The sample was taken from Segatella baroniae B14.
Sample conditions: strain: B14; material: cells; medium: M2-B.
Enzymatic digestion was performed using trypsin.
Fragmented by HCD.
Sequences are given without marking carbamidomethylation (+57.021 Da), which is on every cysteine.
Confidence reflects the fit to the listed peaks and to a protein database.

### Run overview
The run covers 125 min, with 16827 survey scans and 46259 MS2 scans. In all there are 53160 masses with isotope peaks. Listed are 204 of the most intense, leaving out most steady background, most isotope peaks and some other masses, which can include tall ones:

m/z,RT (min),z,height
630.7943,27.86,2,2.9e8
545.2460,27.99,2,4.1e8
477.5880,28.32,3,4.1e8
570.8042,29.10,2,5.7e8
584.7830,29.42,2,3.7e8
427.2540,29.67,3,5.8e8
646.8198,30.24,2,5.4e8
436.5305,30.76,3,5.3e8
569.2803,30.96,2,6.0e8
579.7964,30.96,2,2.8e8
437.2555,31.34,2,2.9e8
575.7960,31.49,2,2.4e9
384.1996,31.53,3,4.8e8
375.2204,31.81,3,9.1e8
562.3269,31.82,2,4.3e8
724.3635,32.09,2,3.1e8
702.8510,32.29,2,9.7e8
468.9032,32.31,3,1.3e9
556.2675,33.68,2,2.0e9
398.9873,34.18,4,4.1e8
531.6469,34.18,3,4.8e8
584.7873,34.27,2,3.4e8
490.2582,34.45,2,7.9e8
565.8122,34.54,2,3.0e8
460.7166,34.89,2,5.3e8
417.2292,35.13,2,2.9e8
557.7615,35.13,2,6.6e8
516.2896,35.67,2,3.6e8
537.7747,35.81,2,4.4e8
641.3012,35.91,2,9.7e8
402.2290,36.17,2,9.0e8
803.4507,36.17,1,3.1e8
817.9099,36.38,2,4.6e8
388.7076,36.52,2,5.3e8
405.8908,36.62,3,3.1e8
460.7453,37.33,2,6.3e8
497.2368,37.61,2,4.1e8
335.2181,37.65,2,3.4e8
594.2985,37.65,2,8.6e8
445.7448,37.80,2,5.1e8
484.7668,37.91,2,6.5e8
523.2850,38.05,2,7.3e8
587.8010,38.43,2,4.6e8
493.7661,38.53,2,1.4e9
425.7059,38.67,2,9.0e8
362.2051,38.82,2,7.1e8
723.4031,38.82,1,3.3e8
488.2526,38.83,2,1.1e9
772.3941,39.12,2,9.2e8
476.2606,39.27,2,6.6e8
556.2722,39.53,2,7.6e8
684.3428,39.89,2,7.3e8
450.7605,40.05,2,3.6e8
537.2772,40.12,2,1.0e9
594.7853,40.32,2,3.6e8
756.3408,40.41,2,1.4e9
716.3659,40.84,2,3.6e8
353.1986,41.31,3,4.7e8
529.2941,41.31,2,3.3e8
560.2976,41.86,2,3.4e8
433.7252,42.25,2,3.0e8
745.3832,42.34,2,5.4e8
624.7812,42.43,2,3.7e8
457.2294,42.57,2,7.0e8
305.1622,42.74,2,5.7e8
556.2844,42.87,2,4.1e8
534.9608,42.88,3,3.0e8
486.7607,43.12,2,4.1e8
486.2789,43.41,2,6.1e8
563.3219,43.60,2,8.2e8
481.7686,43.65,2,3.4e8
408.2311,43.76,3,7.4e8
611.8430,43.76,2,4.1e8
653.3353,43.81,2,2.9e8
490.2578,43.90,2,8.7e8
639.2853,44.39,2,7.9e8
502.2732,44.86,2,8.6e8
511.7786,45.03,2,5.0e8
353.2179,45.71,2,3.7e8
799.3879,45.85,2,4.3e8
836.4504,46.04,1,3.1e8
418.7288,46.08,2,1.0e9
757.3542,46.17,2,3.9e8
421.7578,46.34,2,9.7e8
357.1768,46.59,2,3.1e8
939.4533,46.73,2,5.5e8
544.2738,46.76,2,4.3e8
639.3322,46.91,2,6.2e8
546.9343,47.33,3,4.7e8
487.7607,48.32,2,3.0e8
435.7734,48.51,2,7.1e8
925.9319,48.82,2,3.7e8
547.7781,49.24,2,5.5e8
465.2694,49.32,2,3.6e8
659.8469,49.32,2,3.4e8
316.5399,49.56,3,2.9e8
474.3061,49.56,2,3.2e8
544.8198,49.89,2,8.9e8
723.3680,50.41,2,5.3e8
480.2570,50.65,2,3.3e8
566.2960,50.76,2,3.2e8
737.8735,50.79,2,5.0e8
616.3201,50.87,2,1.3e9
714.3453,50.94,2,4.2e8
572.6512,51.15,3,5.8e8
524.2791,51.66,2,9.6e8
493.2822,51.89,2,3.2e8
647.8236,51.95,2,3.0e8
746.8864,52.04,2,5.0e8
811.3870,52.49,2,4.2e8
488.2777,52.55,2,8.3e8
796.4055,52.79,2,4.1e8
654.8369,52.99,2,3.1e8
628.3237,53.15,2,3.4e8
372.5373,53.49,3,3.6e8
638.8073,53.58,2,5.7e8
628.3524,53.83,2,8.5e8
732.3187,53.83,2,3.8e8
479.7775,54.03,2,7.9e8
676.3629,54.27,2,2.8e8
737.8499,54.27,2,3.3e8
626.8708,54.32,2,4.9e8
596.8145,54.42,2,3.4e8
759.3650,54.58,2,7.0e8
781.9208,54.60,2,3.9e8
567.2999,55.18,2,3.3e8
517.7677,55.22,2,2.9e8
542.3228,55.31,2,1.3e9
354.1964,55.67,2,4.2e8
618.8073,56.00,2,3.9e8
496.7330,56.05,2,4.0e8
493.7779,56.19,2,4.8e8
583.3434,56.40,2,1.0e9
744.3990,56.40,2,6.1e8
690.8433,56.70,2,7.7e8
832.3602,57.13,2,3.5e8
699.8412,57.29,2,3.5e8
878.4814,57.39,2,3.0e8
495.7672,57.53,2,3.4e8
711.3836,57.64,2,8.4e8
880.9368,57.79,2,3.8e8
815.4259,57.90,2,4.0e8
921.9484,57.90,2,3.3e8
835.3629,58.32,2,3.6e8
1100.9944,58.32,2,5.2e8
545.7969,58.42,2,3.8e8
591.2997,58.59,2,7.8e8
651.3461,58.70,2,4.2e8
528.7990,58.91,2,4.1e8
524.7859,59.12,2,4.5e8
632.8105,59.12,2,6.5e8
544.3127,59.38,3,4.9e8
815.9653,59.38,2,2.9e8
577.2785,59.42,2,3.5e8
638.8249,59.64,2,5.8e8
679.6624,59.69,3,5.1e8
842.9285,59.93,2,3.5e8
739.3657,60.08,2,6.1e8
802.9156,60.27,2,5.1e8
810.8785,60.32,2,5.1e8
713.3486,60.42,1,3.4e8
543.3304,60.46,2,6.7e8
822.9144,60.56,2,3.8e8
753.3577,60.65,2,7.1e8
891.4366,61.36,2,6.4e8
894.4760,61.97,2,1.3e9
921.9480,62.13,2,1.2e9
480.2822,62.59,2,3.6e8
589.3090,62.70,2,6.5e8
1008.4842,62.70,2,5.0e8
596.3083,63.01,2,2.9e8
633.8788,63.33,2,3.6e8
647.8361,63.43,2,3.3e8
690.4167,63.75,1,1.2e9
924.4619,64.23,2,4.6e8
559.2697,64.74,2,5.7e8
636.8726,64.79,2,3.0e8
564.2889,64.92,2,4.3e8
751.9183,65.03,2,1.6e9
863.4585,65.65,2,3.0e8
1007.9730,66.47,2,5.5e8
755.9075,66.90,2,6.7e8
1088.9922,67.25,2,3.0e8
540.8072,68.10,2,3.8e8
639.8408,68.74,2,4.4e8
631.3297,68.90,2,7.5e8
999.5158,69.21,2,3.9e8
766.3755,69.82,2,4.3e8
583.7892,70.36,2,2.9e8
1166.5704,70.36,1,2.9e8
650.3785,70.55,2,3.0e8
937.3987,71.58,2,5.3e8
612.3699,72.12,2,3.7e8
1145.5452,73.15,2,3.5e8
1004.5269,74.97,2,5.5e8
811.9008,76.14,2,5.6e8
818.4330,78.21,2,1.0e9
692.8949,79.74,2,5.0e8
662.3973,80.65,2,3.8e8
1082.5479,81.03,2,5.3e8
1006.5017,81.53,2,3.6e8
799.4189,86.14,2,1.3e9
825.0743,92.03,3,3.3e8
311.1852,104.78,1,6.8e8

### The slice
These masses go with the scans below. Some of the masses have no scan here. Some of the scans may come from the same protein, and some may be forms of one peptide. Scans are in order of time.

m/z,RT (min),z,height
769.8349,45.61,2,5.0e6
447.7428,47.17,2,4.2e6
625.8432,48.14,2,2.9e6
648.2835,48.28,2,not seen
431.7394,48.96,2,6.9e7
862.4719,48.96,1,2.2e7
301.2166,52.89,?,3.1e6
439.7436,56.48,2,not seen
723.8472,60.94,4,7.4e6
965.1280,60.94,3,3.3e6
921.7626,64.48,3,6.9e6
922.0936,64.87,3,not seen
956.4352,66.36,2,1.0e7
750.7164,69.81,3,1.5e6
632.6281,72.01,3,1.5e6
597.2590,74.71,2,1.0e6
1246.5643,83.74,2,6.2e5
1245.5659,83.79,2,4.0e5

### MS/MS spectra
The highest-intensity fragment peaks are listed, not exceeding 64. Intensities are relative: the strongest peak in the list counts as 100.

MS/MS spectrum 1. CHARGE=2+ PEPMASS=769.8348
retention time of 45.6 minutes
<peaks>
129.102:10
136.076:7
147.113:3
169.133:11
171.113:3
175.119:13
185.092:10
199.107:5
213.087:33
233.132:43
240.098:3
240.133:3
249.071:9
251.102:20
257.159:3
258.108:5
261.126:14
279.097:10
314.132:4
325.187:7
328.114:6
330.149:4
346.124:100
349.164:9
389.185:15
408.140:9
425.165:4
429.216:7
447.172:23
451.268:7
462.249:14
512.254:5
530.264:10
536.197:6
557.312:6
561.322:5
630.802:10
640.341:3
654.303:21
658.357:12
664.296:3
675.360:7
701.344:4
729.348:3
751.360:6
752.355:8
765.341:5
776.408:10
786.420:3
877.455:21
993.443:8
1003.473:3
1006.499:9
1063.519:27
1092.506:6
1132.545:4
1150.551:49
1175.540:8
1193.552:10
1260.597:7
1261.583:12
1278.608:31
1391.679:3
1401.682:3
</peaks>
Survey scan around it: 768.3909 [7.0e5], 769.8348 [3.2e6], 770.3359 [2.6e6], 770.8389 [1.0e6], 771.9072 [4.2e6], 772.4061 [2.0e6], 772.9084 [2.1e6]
Peak labels:
| m/z | ion |
|---|---|
| 249.07 | y2 |
| 346.12 | y3 |
| 447.17 | y4 |
| 1003.47 | y9 |
| 1260.60 | y11 |
| 630.80 | y11 2+ |
| 279.10 | b2 |
| 408.14 | b3 |
| 536.20 | b4 |
| 664.30 | b5 |
| 993.44 | b8 |
| 1092.51 | b9 |
| 1193.55 | b10 |
| 328.11 | y3-H2O |
| 1175.54 | b10-H2O |
| 251.10 | a2 |
| 314.13 | int TPD |
| 330.15 | int PTM |
| 429.22 | int PTMV |
| 530.26 | int PTMVT |
| 136.08 | immonium Y |
Best hit: DYEQKPTMVTPDD, 0.99
From: Aminopeptidase (pepC, D8DUW6, Segatella baroniae)

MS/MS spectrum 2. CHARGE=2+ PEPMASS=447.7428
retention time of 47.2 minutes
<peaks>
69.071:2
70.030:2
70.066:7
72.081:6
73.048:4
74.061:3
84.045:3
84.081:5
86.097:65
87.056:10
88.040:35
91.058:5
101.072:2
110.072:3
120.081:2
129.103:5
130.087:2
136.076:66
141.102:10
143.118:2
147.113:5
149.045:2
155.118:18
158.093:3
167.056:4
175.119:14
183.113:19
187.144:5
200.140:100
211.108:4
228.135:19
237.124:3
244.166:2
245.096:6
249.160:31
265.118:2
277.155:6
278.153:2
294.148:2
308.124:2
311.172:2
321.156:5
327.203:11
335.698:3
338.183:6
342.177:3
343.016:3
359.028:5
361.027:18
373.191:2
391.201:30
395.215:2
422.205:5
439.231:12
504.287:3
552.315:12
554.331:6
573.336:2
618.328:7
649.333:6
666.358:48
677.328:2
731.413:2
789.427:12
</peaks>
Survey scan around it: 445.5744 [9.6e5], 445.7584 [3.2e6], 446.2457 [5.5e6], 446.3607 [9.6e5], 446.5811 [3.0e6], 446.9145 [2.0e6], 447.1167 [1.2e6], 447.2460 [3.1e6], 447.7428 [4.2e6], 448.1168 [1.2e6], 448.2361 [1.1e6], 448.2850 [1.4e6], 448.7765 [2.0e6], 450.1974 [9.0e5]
Peak labels:
| m/z | ion |
|---|---|
| 147.11 | y1 |
| 294.15 | y2 |
| 618.33 | y5 |
| 731.41 | y6 |
| 277.16 | b2 |
| 391.20 | b3 |
| 504.29 | b4 |
| 129.10 | y1-H2O |
| 130.09 | y1-NH3 |
| 327.20 | y3-CH4SO |
| 554.33 | y5-CH4SO |
| 373.19 | b3-H2O |
| 249.16 | a2 |
| 439.23 | p-NH3 2+ |
| 70.07 | immonium P |
| 84.08 | immonium K-NH3 |
| 86.10 | immonium L/I |
| 87.06 | immonium N |
| 136.08 | immonium Y |
Best hit: YLNLPM(ox)K, 0.99
From: Aminopeptidase (pepC, D8DUW6, Segatella baroniae)

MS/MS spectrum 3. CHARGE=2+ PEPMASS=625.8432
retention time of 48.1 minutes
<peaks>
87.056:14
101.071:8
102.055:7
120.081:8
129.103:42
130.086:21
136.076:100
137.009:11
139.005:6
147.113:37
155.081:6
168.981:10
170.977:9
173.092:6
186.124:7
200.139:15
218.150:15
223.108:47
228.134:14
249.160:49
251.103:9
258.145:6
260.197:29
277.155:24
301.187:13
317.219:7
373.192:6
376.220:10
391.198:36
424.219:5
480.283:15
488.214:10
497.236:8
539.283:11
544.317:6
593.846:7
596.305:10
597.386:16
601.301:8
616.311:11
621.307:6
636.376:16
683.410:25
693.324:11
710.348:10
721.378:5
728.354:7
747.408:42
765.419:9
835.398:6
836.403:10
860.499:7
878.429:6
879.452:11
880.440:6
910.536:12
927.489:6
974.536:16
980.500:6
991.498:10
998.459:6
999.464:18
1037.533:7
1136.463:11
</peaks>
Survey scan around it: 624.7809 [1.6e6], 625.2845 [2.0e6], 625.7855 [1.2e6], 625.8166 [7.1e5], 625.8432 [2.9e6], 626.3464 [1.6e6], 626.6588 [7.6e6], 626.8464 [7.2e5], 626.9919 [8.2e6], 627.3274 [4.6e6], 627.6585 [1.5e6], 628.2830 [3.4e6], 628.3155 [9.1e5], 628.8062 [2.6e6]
Against scan 2, the neutral mass is about 356.20 Da heavier. The peaks in common include scan 2's b2, b3 and y1. Moved by the same mass: scan 2's y5 to 974.54 (y8 here).
Peak labels:
| m/z | ion |
|---|---|
| 147.11 | y1 |
| 260.20 | y2 |
| 747.41 | y6 |
| 860.50 | y7 |
| 974.54 | y8 |
| 544.32 | y9 2+ |
| 277.16 | b2 |
| 391.20 | b3 |
| 991.50 | b8 |
| 129.10 | y1-H2O |
| 130.09 | y1-NH3 |
| 683.41 | y6-CH4SO |
| 910.54 | y8-CH4SO |
| 927.49 | b8-CH4SO |
| 249.16 | a2 |
| 593.85 | p-CH4SO 2+ |
| 200.14 | int LN-CO |
| 228.13 | int LN |
| 373.19 | int PM(ox)K |
| 488.21 | int PM(ox)KD |
| 601.30 | int PM(ox)KDI |
| 87.06 | immonium N |
| 136.08 | immonium Y |
Best hit: YLNLPM(ox)KDIK, 0.99
From: Aminopeptidase (pepC, D8DUW6, Segatella baroniae)
Likely interfering peptide: EAGKEVNLGTNEGVYVAK [z=3] - y2 218.15, y3 317.22, y4 480.28, y6 636.38, b7 728.35, y7 765.42, y8 879.45, y9 980.50, y10 1037.53

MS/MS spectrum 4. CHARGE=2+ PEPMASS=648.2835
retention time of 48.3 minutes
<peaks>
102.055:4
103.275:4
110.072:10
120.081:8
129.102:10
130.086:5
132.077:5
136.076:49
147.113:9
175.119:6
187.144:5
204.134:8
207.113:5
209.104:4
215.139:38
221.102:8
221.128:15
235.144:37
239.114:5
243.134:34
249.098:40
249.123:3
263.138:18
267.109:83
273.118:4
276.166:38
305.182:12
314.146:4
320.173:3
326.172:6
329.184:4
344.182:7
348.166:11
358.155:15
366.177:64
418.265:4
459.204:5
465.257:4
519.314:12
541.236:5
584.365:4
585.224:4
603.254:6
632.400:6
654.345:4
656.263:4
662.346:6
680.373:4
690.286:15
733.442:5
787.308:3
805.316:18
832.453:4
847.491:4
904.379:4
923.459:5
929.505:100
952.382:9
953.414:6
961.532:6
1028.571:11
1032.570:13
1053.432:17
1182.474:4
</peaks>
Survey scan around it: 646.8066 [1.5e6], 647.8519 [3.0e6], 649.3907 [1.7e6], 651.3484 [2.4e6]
Peak labels:
| m/z | ion |
|---|---|
| 358.16 | y3 |
| 459.20 | y4 |
| 603.25 | y6 |
| 690.29 | y7 |
| 805.32 | y8 |
| 952.38 | y9 |
| 1053.43 | y10 |
| 1182.47 | y11 |
| 243.13 | b2 |
| 344.18 | b3 |
| 787.31 | y8-H2O |
| 326.17 | b3-H2O |
| 215.14 | a2 |
| 102.06 | immonium E |
| 110.07 | immonium H |
| 120.08 | immonium F |
Best hit: IETFDSGSTHAM, 0.99
From: Aminopeptidase (pepC, D8DUW6, Segatella baroniae)

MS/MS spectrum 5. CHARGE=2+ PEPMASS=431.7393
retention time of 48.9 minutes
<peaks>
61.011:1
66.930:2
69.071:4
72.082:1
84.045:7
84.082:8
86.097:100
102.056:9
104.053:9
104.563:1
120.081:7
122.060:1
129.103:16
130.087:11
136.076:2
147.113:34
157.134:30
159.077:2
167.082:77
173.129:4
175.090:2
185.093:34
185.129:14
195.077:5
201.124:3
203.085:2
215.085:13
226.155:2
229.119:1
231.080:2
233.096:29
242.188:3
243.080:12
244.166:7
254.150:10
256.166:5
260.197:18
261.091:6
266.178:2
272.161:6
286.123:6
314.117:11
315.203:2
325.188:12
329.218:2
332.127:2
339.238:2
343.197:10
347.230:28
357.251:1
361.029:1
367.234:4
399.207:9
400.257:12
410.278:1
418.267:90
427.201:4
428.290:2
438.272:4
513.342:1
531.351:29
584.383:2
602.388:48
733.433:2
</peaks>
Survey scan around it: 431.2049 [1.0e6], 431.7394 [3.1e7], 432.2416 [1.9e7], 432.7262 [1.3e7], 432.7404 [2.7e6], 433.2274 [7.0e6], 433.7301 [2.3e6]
Peak labels:
| m/z | ion |
|---|---|
| 147.11 | y1 |
| 260.20 | y2 |
| 347.23 | y3 |
| 418.27 | y4 |
| 531.35 | y5 |
| 266.18 | y5 2+ |
| 602.39 | y6 |
| 733.43 | y7 |
| 261.09 | b2 |
| 332.13 | b3 |
| 129.10 | y1-H2O |
| 130.09 | y1-NH3 |
| 242.19 | y2-H2O |
| 329.22 | y3-H2O |
| 400.26 | y4-H2O |
| 201.12 | y4-NH3 2+ |
| 513.34 | y5-H2O |
| 584.38 | y6-H2O |
| 243.08 | b2-H2O |
| 314.12 | b3-H2O |
| 427.20 | b4-H2O |
| 102.06 | a1 |
| 233.10 | a2 |
| 157.13 | int AI-CO |
| 159.08 | int AS |
| 175.09 | int MA-CO |
| 185.13 | int AI |
| 203.09 | int MA |
| 254.15 | int IAS-H2O |
| 256.17 | int AIA |
| 272.16 | int IAS |
| 343.20 | int AIAS |
| 84.05 | immonium E-H2O |
| 84.08 | immonium K-NH3 |
| 86.10 | immonium L/I |
| 104.05 | immonium M |
Best hit: EMAIASIK, 0.99
From: Aminopeptidase (pepC, D8DUW6, Segatella baroniae)

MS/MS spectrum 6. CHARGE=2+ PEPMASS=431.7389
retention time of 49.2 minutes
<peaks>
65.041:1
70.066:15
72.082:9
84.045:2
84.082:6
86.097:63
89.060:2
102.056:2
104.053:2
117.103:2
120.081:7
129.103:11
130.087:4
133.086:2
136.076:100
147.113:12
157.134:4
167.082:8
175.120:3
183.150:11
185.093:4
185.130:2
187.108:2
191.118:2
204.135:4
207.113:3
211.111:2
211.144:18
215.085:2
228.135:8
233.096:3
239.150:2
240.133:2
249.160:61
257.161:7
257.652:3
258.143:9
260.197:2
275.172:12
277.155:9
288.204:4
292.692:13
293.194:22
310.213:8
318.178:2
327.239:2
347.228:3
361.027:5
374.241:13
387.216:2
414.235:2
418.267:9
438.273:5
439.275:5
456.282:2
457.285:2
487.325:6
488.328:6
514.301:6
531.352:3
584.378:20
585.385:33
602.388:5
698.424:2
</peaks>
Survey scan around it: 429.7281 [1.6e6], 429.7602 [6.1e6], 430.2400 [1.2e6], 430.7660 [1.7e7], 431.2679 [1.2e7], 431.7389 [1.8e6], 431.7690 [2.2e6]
Same precursor as scan 5 and at about the same time. The peaks in common include that scan's y1, y2, y3, y4, y5 and y6.
Peak labels:
| m/z | ion |
|---|---|
| 147.11 | y1 |
| 260.20 | y2 |
| 347.23 | y3 |
| 418.27 | y4 |
| 531.35 | y5 |
| 602.39 | y6 |
| 129.10 | y1-H2O |
| 130.09 | y1-NH3 |
| 584.38 | y6-H2O |
| 292.69 | y6-H2O 2+ |
| 102.06 | a1 |
| 233.10 | a2 |
| 84.05 | immonium E-H2O |
| 84.08 | immonium K-NH3 |
| 86.10 | immonium L/I |
| 104.05 | immonium M |
Best hit: EMAIASIK, 0.98
From: Aminopeptidase (pepC, D8DUW6, Segatella baroniae)

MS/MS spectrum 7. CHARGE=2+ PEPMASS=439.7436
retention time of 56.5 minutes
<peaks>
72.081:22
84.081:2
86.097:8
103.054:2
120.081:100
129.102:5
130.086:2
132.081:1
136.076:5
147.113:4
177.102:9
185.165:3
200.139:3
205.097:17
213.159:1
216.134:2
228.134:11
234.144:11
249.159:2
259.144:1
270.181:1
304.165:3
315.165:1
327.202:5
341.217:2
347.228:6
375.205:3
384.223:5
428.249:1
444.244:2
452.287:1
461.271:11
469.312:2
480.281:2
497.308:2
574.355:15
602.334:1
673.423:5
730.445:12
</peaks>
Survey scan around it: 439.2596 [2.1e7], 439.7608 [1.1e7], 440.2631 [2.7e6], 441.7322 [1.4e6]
Relative to scan 3, this peptide measures about 372.20 Da lighter. Recurring here: that scan's y1. Shifted by that mass: that scan's y6 to 375.21 (y3 here), y8 to 602.33 (y5 here).
Peak labels:
| m/z | ion |
|---|---|
| 147.11 | y1 |
| 375.21 | y3 |
| 602.33 | y5 |
| 129.10 | y1-H2O |
| 130.09 | y1-NH3 |
| 259.14 | b2-H2O |
| 249.16 | a2 |
| 84.08 | immonium K-NH3 |
| 86.10 | immonium L/I |
| 136.08 | immonium Y |
Best hit: YLNLPMK, 0.90
From: Aminopeptidase (pepC, D8DUW6, Segatella baroniae)
Likely interfering peptide: FGVINISK [z=2] - b2 205.10, y2 234.14, b3 304.17, y3 347.23, y4 461.27, y5 574.36, y6 673.42, y7 730.45

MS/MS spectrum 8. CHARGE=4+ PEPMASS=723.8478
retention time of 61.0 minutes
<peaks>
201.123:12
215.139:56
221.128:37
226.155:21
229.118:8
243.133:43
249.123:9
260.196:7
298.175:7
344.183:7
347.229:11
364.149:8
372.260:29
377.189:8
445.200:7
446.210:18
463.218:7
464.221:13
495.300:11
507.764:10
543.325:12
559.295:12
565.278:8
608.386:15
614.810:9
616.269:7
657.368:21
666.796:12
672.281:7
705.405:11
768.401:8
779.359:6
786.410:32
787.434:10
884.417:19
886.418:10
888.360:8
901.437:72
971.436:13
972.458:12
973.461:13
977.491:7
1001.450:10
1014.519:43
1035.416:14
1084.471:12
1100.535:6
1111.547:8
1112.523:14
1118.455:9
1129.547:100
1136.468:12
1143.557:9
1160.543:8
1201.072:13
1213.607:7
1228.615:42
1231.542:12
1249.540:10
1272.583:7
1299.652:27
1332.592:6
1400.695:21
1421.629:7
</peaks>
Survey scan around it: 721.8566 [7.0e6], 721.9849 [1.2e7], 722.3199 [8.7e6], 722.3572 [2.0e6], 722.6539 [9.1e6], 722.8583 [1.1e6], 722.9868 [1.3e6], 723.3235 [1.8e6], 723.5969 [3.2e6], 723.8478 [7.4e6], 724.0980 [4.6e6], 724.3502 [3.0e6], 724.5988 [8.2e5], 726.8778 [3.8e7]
Peak labels:
| m/z | ion |
|---|---|
| 372.26 | y3 |
| 543.33 | y5 |
| 657.37 | y6 |
| 786.41 | y7 |
| 901.44 | y8 |
| 1014.52 | y9 |
| 507.76 | y9 2+ |
| 1129.55 | y10 |
| 565.28 | y10 2+ |
| 377.19 | y10 3+ |
| 1228.62 | y11 |
| 614.81 | y11 2+ |
| 1299.65 | y12 |
| 1400.70 | y13 |
| 977.49 | y18 2+ |
| 1143.56 | y22 2+ |
| 1201.07 | y23 2+ |
| 243.13 | b2 |
| 344.18 | b3 |
| 768.40 | y7-H2O |
| 884.42 | y8-NH3 |
| 1111.55 | y10-H2O |
| 1112.52 | y10-NH3 |
| 215.14 | a2 |
| 201.12 | int DL-CO |
| 221.13 | int TF-CO |
| 226.16 | int PK |
| 229.12 | int DL |
| 249.12 | int TF |
| 364.15 | int TFD |
Best hit: IETFDSGSTHAMTLTAVDLDENGNPKK with an M+1 precursor, 0.99
From: Aminopeptidase (pepC, D8DUW6, Segatella baroniae)

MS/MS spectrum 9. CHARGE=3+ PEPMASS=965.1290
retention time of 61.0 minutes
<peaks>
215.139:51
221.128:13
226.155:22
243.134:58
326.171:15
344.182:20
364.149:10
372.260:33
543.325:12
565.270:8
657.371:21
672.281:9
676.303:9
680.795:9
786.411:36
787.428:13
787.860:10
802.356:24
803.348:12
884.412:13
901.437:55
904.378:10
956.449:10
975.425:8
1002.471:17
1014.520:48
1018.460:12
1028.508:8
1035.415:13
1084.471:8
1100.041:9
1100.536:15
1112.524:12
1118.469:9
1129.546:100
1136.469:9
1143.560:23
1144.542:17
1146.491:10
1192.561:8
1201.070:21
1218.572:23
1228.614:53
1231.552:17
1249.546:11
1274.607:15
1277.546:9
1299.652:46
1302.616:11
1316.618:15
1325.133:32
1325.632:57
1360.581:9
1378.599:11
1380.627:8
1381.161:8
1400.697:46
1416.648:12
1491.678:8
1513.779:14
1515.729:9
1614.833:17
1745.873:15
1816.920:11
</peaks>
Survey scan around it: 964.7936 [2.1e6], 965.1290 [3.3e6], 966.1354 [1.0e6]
Peak labels:
| m/z | ion |
|---|---|
| 372.26 | y3 |
| 543.33 | y5 |
| 657.37 | y6 |
| 786.41 | y7 |
| 901.44 | y8 |
| 1014.52 | y9 |
| 1129.55 | y10 |
| 1228.61 | y11 |
| 1299.65 | y12 |
| 1400.70 | y13 |
| 1513.78 | y14 |
| 1614.83 | y15 |
| 1745.87 | y16 |
| 1816.92 | y17 |
| 1100.04 | y21 2+ |
| 1143.56 | y22 2+ |
| 1201.07 | y23 2+ |
| 1274.61 | y24 2+ |
| 1325.13 | y25 2+ |
| 243.13 | b2 |
| 344.18 | b3 |
| 1277.55 | b12 |
| 1378.60 | b13 |
| 1491.68 | b14 |
| 884.41 | y8-NH3 |
| 1112.52 | y10-NH3 |
| 1192.56 | y23-NH3 2+ |
| 1316.62 | y25-NH3 2+ |
| 326.17 | b3-H2O |
| 1360.58 | b13-H2O |
| 680.80 | b13-H2O 2+ |
| 787.86 | b15-H2O 2+ |
| 215.14 | a2 |
| 1249.55 | a12 |
| 226.16 | int PK |
| 364.15 | int TFD |
| 1100.54 | y21 2+ isotope |
| 1325.63 | y25 2+ isotope |
Best hit: IETFDSGSTHAMTLTAVDLDENGNPKK with an M+2 precursor, 0.99
From: Aminopeptidase (pepC, D8DUW6, Segatella baroniae)

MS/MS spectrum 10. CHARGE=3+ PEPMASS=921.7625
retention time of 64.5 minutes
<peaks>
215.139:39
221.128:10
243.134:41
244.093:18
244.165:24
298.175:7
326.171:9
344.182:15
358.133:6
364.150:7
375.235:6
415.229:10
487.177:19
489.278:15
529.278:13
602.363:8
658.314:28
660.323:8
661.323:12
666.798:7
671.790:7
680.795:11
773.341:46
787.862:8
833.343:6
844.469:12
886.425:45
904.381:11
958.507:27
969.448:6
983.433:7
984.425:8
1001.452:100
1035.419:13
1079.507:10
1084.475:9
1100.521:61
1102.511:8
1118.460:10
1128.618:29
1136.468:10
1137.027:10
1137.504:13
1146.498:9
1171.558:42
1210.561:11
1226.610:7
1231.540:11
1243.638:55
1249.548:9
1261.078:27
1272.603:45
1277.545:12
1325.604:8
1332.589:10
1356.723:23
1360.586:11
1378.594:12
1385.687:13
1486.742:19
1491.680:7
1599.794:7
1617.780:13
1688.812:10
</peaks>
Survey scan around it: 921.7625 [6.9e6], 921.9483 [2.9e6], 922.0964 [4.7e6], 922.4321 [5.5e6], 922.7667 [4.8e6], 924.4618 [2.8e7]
Peak labels:
| m/z | ion |
|---|---|
| 244.17 | y2 |
| 415.23 | y4 |
| 529.28 | y5 |
| 658.31 | y6 |
| 773.34 | y7 |
| 886.43 | y8 |
| 1001.45 | y9 |
| 1100.52 | y10 |
| 1171.56 | y11 |
| 1272.60 | y12 |
| 1385.69 | y13 |
| 1486.74 | y14 |
| 1617.78 | y15 |
| 1688.81 | y16 |
| 1079.51 | y21 2+ |
| 1137.03 | y22 2+ |
| 1210.56 | y23 2+ |
| 1261.08 | y24 2+ |
| 1325.60 | y25 2+ |
| 243.13 | b2 |
| 344.18 | b3 |
| 1146.50 | b11 |
| 1277.55 | b12 |
| 1378.59 | b13 |
| 1491.68 | b14 |
| 983.43 | y9-H2O |
| 984.43 | y9-NH3 |
| 326.17 | b3-H2O |
| 1360.59 | b13-H2O |
| 680.80 | b13-H2O 2+ |
| 787.86 | b15-H2O 2+ |
| 215.14 | a2 |
| 1249.55 | a12 |
| 364.15 | int TFD |
Best hit: IETFDSGSTHAMTLTAVDLDENGNPK, 0.99
From: Aminopeptidase (pepC, D8DUW6, Segatella baroniae)
Likely interfering peptide: DQNEIDGLNNQINSLR [z=2] - b2 244.09, b3 358.13, y3 375.24, b4 487.18, y4 489.28, y5 602.36, y7 844.47, y8 958.51, y10 1128.62, y11 1243.64, y12 1356.72

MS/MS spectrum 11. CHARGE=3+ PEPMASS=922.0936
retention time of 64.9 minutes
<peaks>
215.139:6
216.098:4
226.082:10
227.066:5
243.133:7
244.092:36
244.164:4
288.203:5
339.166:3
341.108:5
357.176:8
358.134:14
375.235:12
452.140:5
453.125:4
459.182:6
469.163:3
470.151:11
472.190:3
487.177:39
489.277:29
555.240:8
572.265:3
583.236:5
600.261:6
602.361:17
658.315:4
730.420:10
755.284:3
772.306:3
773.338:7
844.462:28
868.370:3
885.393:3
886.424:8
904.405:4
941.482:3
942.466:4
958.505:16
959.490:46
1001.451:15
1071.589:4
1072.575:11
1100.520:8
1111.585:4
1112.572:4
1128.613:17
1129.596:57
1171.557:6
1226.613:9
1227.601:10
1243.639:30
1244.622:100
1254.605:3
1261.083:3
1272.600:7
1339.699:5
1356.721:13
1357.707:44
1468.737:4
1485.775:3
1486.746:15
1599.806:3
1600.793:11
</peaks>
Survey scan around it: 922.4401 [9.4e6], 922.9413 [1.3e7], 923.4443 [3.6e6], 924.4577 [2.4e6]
Peak labels:
| m/z | ion |
|---|---|
| 244.16 | y2 |
| 658.32 | y6 |
| 773.34 | y7 |
| 886.42 | y8 |
| 1001.45 | y9 |
| 1100.52 | y10 |
| 1171.56 | y11 |
| 1272.60 | y12 |
| 1486.75 | y14 |
| 1261.08 | y24 2+ |
| 243.13 | b2 |
| 1468.74 | y14-H2O |
| 215.14 | a2 |
Best hit: IETFDSGSTHAMTLTAVDLDENGNPK with an M+1 precursor, 0.90
From: Aminopeptidase (pepC, D8DUW6, Segatella baroniae)

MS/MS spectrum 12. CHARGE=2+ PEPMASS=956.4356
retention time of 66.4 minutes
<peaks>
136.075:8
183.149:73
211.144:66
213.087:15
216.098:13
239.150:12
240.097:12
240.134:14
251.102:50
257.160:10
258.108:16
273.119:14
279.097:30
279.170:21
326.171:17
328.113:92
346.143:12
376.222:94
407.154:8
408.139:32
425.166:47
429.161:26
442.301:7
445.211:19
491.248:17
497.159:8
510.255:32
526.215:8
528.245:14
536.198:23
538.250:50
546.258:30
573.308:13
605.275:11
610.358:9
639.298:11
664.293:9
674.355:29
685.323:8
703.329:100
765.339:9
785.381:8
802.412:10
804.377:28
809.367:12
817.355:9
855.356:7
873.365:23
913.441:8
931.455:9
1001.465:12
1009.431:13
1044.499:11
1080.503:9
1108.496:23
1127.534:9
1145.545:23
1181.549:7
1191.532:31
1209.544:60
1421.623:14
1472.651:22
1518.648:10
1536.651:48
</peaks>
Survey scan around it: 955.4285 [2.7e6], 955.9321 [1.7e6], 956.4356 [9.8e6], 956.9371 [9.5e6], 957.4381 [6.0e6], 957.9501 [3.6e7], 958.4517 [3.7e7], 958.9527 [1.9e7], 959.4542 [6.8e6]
Compared with scan 1, the neutral mass is about 373.20 Da heavier. The peaks in common include scan 1's b2, b3, b4 and b5.
Peak labels:
| m/z | ion |
|---|---|
| 279.17 | y2 |
| 376.22 | y3 |
| 491.25 | y4 |
| 703.33 | y6 |
| 804.38 | y7 |
| 279.10 | b2 |
| 408.14 | b3 |
| 536.20 | b4 |
| 664.29 | b5 |
| 1009.43 | b8 |
| 1108.50 | b9 |
| 1209.54 | b10 |
| 605.28 | b10 2+ |
| 1421.62 | b12 |
| 1536.65 | b13 |
| 817.36 | b14 2+ |
| 685.32 | y6-H2O |
| 1044.50 | b9-CH4SO |
| 1145.55 | b10-CH4SO |
| 1191.53 | b10-H2O |
| 1472.65 | b13-CH4SO |
| 1518.65 | b13-H2O |
| 251.10 | a2 |
| 1080.50 | a9 |
| 1181.55 | a10 |
| 183.15 | int PL-CO |
| 211.14 | int PL |
| 213.09 | int PD |
| 240.10 | int EQ-H2O |
| 257.16 | int QK |
| 258.11 | int EQ |
| 326.17 | int DPL |
| 328.11 | int PDD |
| 346.14 | int PTM(ox) |
| 425.17 | int PDDP |
| 429.16 | int TPDD |
| 445.21 | int PTM(ox)V |
| 538.25 | int PDDPL |
| 546.26 | int PTM(ox)VT |
| 136.08 | immonium Y |
Best hit: DYEQKPTM(ox)VTPDDPLF, 0.98
From: Aminopeptidase (pepC, D8DUW6, Segatella baroniae)

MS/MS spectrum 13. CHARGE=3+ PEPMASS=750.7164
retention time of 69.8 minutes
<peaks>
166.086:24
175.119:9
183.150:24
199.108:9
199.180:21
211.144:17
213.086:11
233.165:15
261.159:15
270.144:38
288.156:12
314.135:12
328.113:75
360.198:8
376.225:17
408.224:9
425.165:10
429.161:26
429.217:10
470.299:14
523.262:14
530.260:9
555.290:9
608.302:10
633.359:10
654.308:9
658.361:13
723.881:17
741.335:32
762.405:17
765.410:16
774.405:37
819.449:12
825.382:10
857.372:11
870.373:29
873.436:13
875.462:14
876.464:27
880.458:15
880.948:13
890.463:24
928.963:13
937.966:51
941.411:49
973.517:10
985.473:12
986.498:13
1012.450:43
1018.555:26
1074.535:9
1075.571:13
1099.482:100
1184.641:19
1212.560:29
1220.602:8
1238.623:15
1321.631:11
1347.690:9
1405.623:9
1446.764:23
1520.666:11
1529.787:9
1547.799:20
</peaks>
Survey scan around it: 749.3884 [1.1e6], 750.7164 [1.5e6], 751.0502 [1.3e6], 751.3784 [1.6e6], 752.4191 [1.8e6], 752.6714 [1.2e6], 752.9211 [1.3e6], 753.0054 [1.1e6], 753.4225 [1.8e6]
Relative to scan 12, this peptide measures about 338.27 Da heavier. Shared peaks include that scan's y3. Moved by the same mass, divided by the ion's charge: scan 12's b8 to 1347.69 (b11 here), b9 to 1446.76 (b12 here), b10 to 1547.80 (b13 here), b10 2+ to 774.41 (b13 2+ here), b14 2+ to 986.50 (b17 2+ here).
Peak labels:
| m/z | ion |
|---|---|
| 166.09 | y1 |
| 376.23 | y3 |
| 470.30 | b4 |
| 633.36 | b5 |
| 762.41 | b6 |
| 890.46 | b7 |
| 1018.56 | b8 |
| 1347.69 | b11 |
| 1446.76 | b12 |
| 723.88 | b12 2+ |
| 1547.80 | b13 |
| 774.41 | b13 2+ |
| 880.46 | b15 2+ |
| 937.97 | b16 2+ |
| 986.50 | b17 2+ |
| 261.16 | y2-H2O |
| 873.44 | b7-NH3 |
| 1529.79 | b13-H2O |
| 765.41 | b13-H2O 2+ |
| 928.96 | b16-H2O 2+ |
| 199.18 | a2 |
| 314.14 | int TPD |
| 328.11 | int PDD |
| 425.17 | int PDDP |
| 429.16 | int TPDD |
| 429.22 | int PTMV |
| 530.26 | int PTMVT |
Best hit: LLKDYEQKPTMVTPDDPLF, 0.99
From: Aminopeptidase (pepC, D8DUW6, Segatella baroniae)

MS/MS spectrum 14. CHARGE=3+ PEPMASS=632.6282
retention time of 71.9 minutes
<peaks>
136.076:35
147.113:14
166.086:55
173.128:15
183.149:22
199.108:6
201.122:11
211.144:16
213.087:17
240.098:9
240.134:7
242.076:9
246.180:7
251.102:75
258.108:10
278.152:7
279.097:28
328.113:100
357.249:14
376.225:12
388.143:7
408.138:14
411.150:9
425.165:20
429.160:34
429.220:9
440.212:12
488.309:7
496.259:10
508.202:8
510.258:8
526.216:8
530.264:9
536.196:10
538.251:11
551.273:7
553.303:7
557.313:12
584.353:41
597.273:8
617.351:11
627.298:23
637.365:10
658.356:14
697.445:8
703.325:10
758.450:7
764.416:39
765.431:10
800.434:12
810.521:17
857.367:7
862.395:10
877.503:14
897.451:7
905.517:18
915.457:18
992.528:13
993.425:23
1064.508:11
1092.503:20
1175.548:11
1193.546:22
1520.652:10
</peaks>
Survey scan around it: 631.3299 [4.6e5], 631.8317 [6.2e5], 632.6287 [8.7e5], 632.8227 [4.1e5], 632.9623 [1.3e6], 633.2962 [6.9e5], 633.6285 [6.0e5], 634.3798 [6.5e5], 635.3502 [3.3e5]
Against scan 12, the neutral mass is about 15.99 Da lighter. Shared peaks include scan 12's b2, b3, b4, y3 and y6. Moved by the same mass, divided by the ion's charge: that scan's b8 to 993.43, b9 to 1092.50, b10 to 1193.55, b10 2+ to 597.27, b13 to 1520.65.
Peak labels:
| m/z | ion |
|---|---|
| 166.09 | y1 |
| 376.23 | y3 |
| 703.33 | y6 |
| 279.10 | b2 |
| 408.14 | b3 |
| 536.20 | b4 |
| 862.40 | b7 |
| 993.43 | b8 |
| 1092.50 | b9 |
| 1193.55 | b10 |
| 597.27 | b10 2+ |
| 1520.65 | b13 |
| 1175.55 | b10-H2O |
| 251.10 | a2 |
| 508.20 | a4 |
| 1064.51 | a9 |
| 328.11 | int PDD |
| 425.17 | int PDDP |
| 429.16 | int TPDD |
| 530.26 | int PTMVT |
| 538.25 | int PDDPL |
| 136.08 | immonium Y |
Best hit: DYEQKPTMVTPDDPLF, 0.99
From: Aminopeptidase (pepC, D8DUW6, Segatella baroniae)

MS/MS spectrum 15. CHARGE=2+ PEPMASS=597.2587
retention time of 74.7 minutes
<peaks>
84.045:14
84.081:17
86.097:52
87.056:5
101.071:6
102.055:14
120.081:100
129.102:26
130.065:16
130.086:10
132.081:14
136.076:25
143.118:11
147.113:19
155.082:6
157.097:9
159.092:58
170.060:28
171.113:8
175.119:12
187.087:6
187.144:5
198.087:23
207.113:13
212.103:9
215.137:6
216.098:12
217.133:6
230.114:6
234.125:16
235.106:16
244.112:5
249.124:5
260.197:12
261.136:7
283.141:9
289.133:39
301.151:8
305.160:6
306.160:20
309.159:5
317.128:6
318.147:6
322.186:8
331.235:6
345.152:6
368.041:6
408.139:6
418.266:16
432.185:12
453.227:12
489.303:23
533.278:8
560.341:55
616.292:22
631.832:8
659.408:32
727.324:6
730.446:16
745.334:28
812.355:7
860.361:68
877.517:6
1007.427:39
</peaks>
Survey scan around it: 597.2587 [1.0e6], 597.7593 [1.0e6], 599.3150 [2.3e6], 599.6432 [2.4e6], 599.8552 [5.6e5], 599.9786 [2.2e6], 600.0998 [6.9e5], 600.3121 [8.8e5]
Peak labels:
| m/z | ion |
|---|---|
| 175.12 | y1 |
| 322.19 | y2 |
| 453.23 | y3 |
| 616.29 | y4 |
| 745.33 | y5 |
| 860.36 | y6 |
| 1007.43 | y7 |
| 305.16 | y2-NH3 |
| 727.32 | y5-H2O |
| 306.16 | a2 |
| 408.14 | int DEY |
| 84.05 | immonium E-H2O |
| 102.06 | immonium E |
| 120.08 | immonium F |
| 136.08 | immonium Y |
| 159.09 | immonium W |
Best hit: WFDEYMFR, 0.99
From: Aminopeptidase (pepC, D8DUW6, Segatella baroniae)

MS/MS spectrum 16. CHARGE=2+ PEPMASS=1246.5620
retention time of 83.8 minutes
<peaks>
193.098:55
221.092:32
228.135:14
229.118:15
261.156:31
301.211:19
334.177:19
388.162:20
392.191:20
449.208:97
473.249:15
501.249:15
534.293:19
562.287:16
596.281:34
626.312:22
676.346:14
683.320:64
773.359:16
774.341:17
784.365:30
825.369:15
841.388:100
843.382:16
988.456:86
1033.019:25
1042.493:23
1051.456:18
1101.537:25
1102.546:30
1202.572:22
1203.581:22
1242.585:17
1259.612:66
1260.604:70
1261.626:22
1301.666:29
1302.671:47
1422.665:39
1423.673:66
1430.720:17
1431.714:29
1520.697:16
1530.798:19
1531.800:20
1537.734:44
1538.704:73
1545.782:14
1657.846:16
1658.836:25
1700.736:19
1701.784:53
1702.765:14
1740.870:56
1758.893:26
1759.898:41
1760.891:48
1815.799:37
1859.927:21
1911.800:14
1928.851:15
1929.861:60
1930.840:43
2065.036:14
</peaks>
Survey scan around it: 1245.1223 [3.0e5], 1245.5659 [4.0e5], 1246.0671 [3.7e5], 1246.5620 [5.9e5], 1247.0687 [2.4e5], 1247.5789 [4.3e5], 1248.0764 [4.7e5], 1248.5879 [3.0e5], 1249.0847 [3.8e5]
Peak labels:
| m/z | ion |
|---|---|
| 261.16 | y2 |
| 392.19 | y3 |
| 596.28 | y5 |
| 683.32 | y6 |
| 784.37 | y7 |
| 841.39 | y8 |
| 988.46 | y9 |
| 1101.54 | y10 |
| 1202.57 | y11 |
| 1259.61 | y12 |
| 1422.67 | y13 |
| 1815.80 | y16 |
| 1929.86 | y17 |
| 221.09 | b2 |
| 334.18 | b3 |
| 449.21 | b4 |
| 562.29 | b5 |
| 1242.59 | y12-NH3 |
| 1911.80 | y17-H2O |
| 774.34 | b7-NH3 |
| 193.10 | a2 |
| 534.29 | a5 |
| 228.14 | int IN |
| 229.12 | int LD |
| 1102.55 | y10 isotope |
| 1203.58 | y11 isotope |
| 1423.67 | y13 isotope |
Best hit: GYLDINN(deam)YDYGTLFGTSFGMNK with an M+1 precursor, 0.65 / GYLDIN(deam)NYDYGTLFGTSFGMNK with an M+1 precursor, 0.15 / GYLDINNYDYGTLFGTSFGMNK with an M+2 precursor, 0.05
The 1 Da shift has two readings: isotope or deamidation.
From: Aminopeptidase (pepC, D8DUW6, Segatella baroniae)

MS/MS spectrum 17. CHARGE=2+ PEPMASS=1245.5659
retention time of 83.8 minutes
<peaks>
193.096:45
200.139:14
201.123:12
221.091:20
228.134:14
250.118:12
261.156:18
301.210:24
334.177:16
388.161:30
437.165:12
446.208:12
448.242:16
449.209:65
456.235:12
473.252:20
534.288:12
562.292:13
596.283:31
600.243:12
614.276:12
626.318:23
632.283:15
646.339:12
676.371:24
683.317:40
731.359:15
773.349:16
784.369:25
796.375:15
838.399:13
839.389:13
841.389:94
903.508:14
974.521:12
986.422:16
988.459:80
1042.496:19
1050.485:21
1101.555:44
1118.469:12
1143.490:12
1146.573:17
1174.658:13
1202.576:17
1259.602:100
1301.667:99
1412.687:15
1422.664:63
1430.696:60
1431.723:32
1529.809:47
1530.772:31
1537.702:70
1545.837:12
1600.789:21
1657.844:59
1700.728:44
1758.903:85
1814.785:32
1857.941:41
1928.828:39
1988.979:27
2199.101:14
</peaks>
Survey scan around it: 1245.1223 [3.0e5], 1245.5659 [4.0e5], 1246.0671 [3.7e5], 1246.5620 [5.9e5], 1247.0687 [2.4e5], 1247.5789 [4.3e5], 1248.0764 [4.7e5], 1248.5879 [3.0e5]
Peak labels:
| m/z | ion |
|---|---|
| 261.16 | y2 |
| 596.28 | y5 |
| 683.32 | y6 |
| 784.37 | y7 |
| 841.39 | y8 |
| 988.46 | y9 |
| 1101.56 | y10 |
| 1202.58 | y11 |
| 1259.60 | y12 |
| 1422.66 | y13 |
| 1537.70 | y14 |
| 1814.79 | y16 |
| 1928.83 | y17 |
| 221.09 | b2 |
| 334.18 | b3 |
| 449.21 | b4 |
| 562.29 | b5 |
| 773.35 | b7-NH3 |
| 193.10 | a2 |
| 534.29 | a5 |
| 200.14 | int IN-CO |
| 228.13 | int IN |
| 437.17 | int DYGT |
Best hit: GYLDINNYDYGTLFGTSFGMNK, 0.99
From: Aminopeptidase (pepC, D8DUW6, Segatella baroniae)
Likely interfering peptide: WSNIMVTGAVEPTEANLTEWIK [z=2] - b3 388.16, b5 632.28, y5 676.37, b6 731.36, y11 1301.67, y15 1657.84

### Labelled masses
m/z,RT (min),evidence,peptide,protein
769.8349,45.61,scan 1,DYEQKPTMVTPDD,pepC
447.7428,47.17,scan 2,YLNLPM(ox)K,pepC
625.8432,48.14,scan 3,YLNLPM(ox)KDIK,pepC
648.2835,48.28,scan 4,IETFDSGSTHAM,pepC
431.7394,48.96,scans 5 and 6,EMAIASIK,pepC
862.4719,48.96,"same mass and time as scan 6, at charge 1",EMAIASIK,pepC
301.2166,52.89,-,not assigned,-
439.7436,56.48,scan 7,YLNLPMK,pepC
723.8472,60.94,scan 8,IETFDSGSTHAMTLTAVDLDENGNPKK with an M+1 precursor,pepC
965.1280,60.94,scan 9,IETFDSGSTHAMTLTAVDLDENGNPKK with an M+2 precursor,pepC
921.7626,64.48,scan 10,IETFDSGSTHAMTLTAVDLDENGNPK,pepC
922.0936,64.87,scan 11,IETFDSGSTHAMTLTAVDLDENGNPK with an M+1 precursor,pepC
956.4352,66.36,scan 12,DYEQKPTM(ox)VTPDDPLF,pepC
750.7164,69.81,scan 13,LLKDYEQKPTMVTPDDPLF,pepC
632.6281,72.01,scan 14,DYEQKPTMVTPDDPLF,pepC
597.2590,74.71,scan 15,WFDEYMFR,pepC
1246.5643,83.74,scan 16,GYLDINN(deam)YDYGTLFGTSFGMNK with an M+1 precursor (uncertain),pepC
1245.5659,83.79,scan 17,GYLDINNYDYGTLFGTSFGMNK,pepC

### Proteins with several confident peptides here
- Scans 1, 2, 3, 4, 5, 6, 7, 8, 9, 10, 11, 12, 13, 14, 15, 16 and 17: 11 peptides of Aminopeptidase (pepC, D8DUW6, Segatella baroniae). These scans cover residues 316-333, 353-374, 378-404, 427-434 and 446-464 of its 468 residues.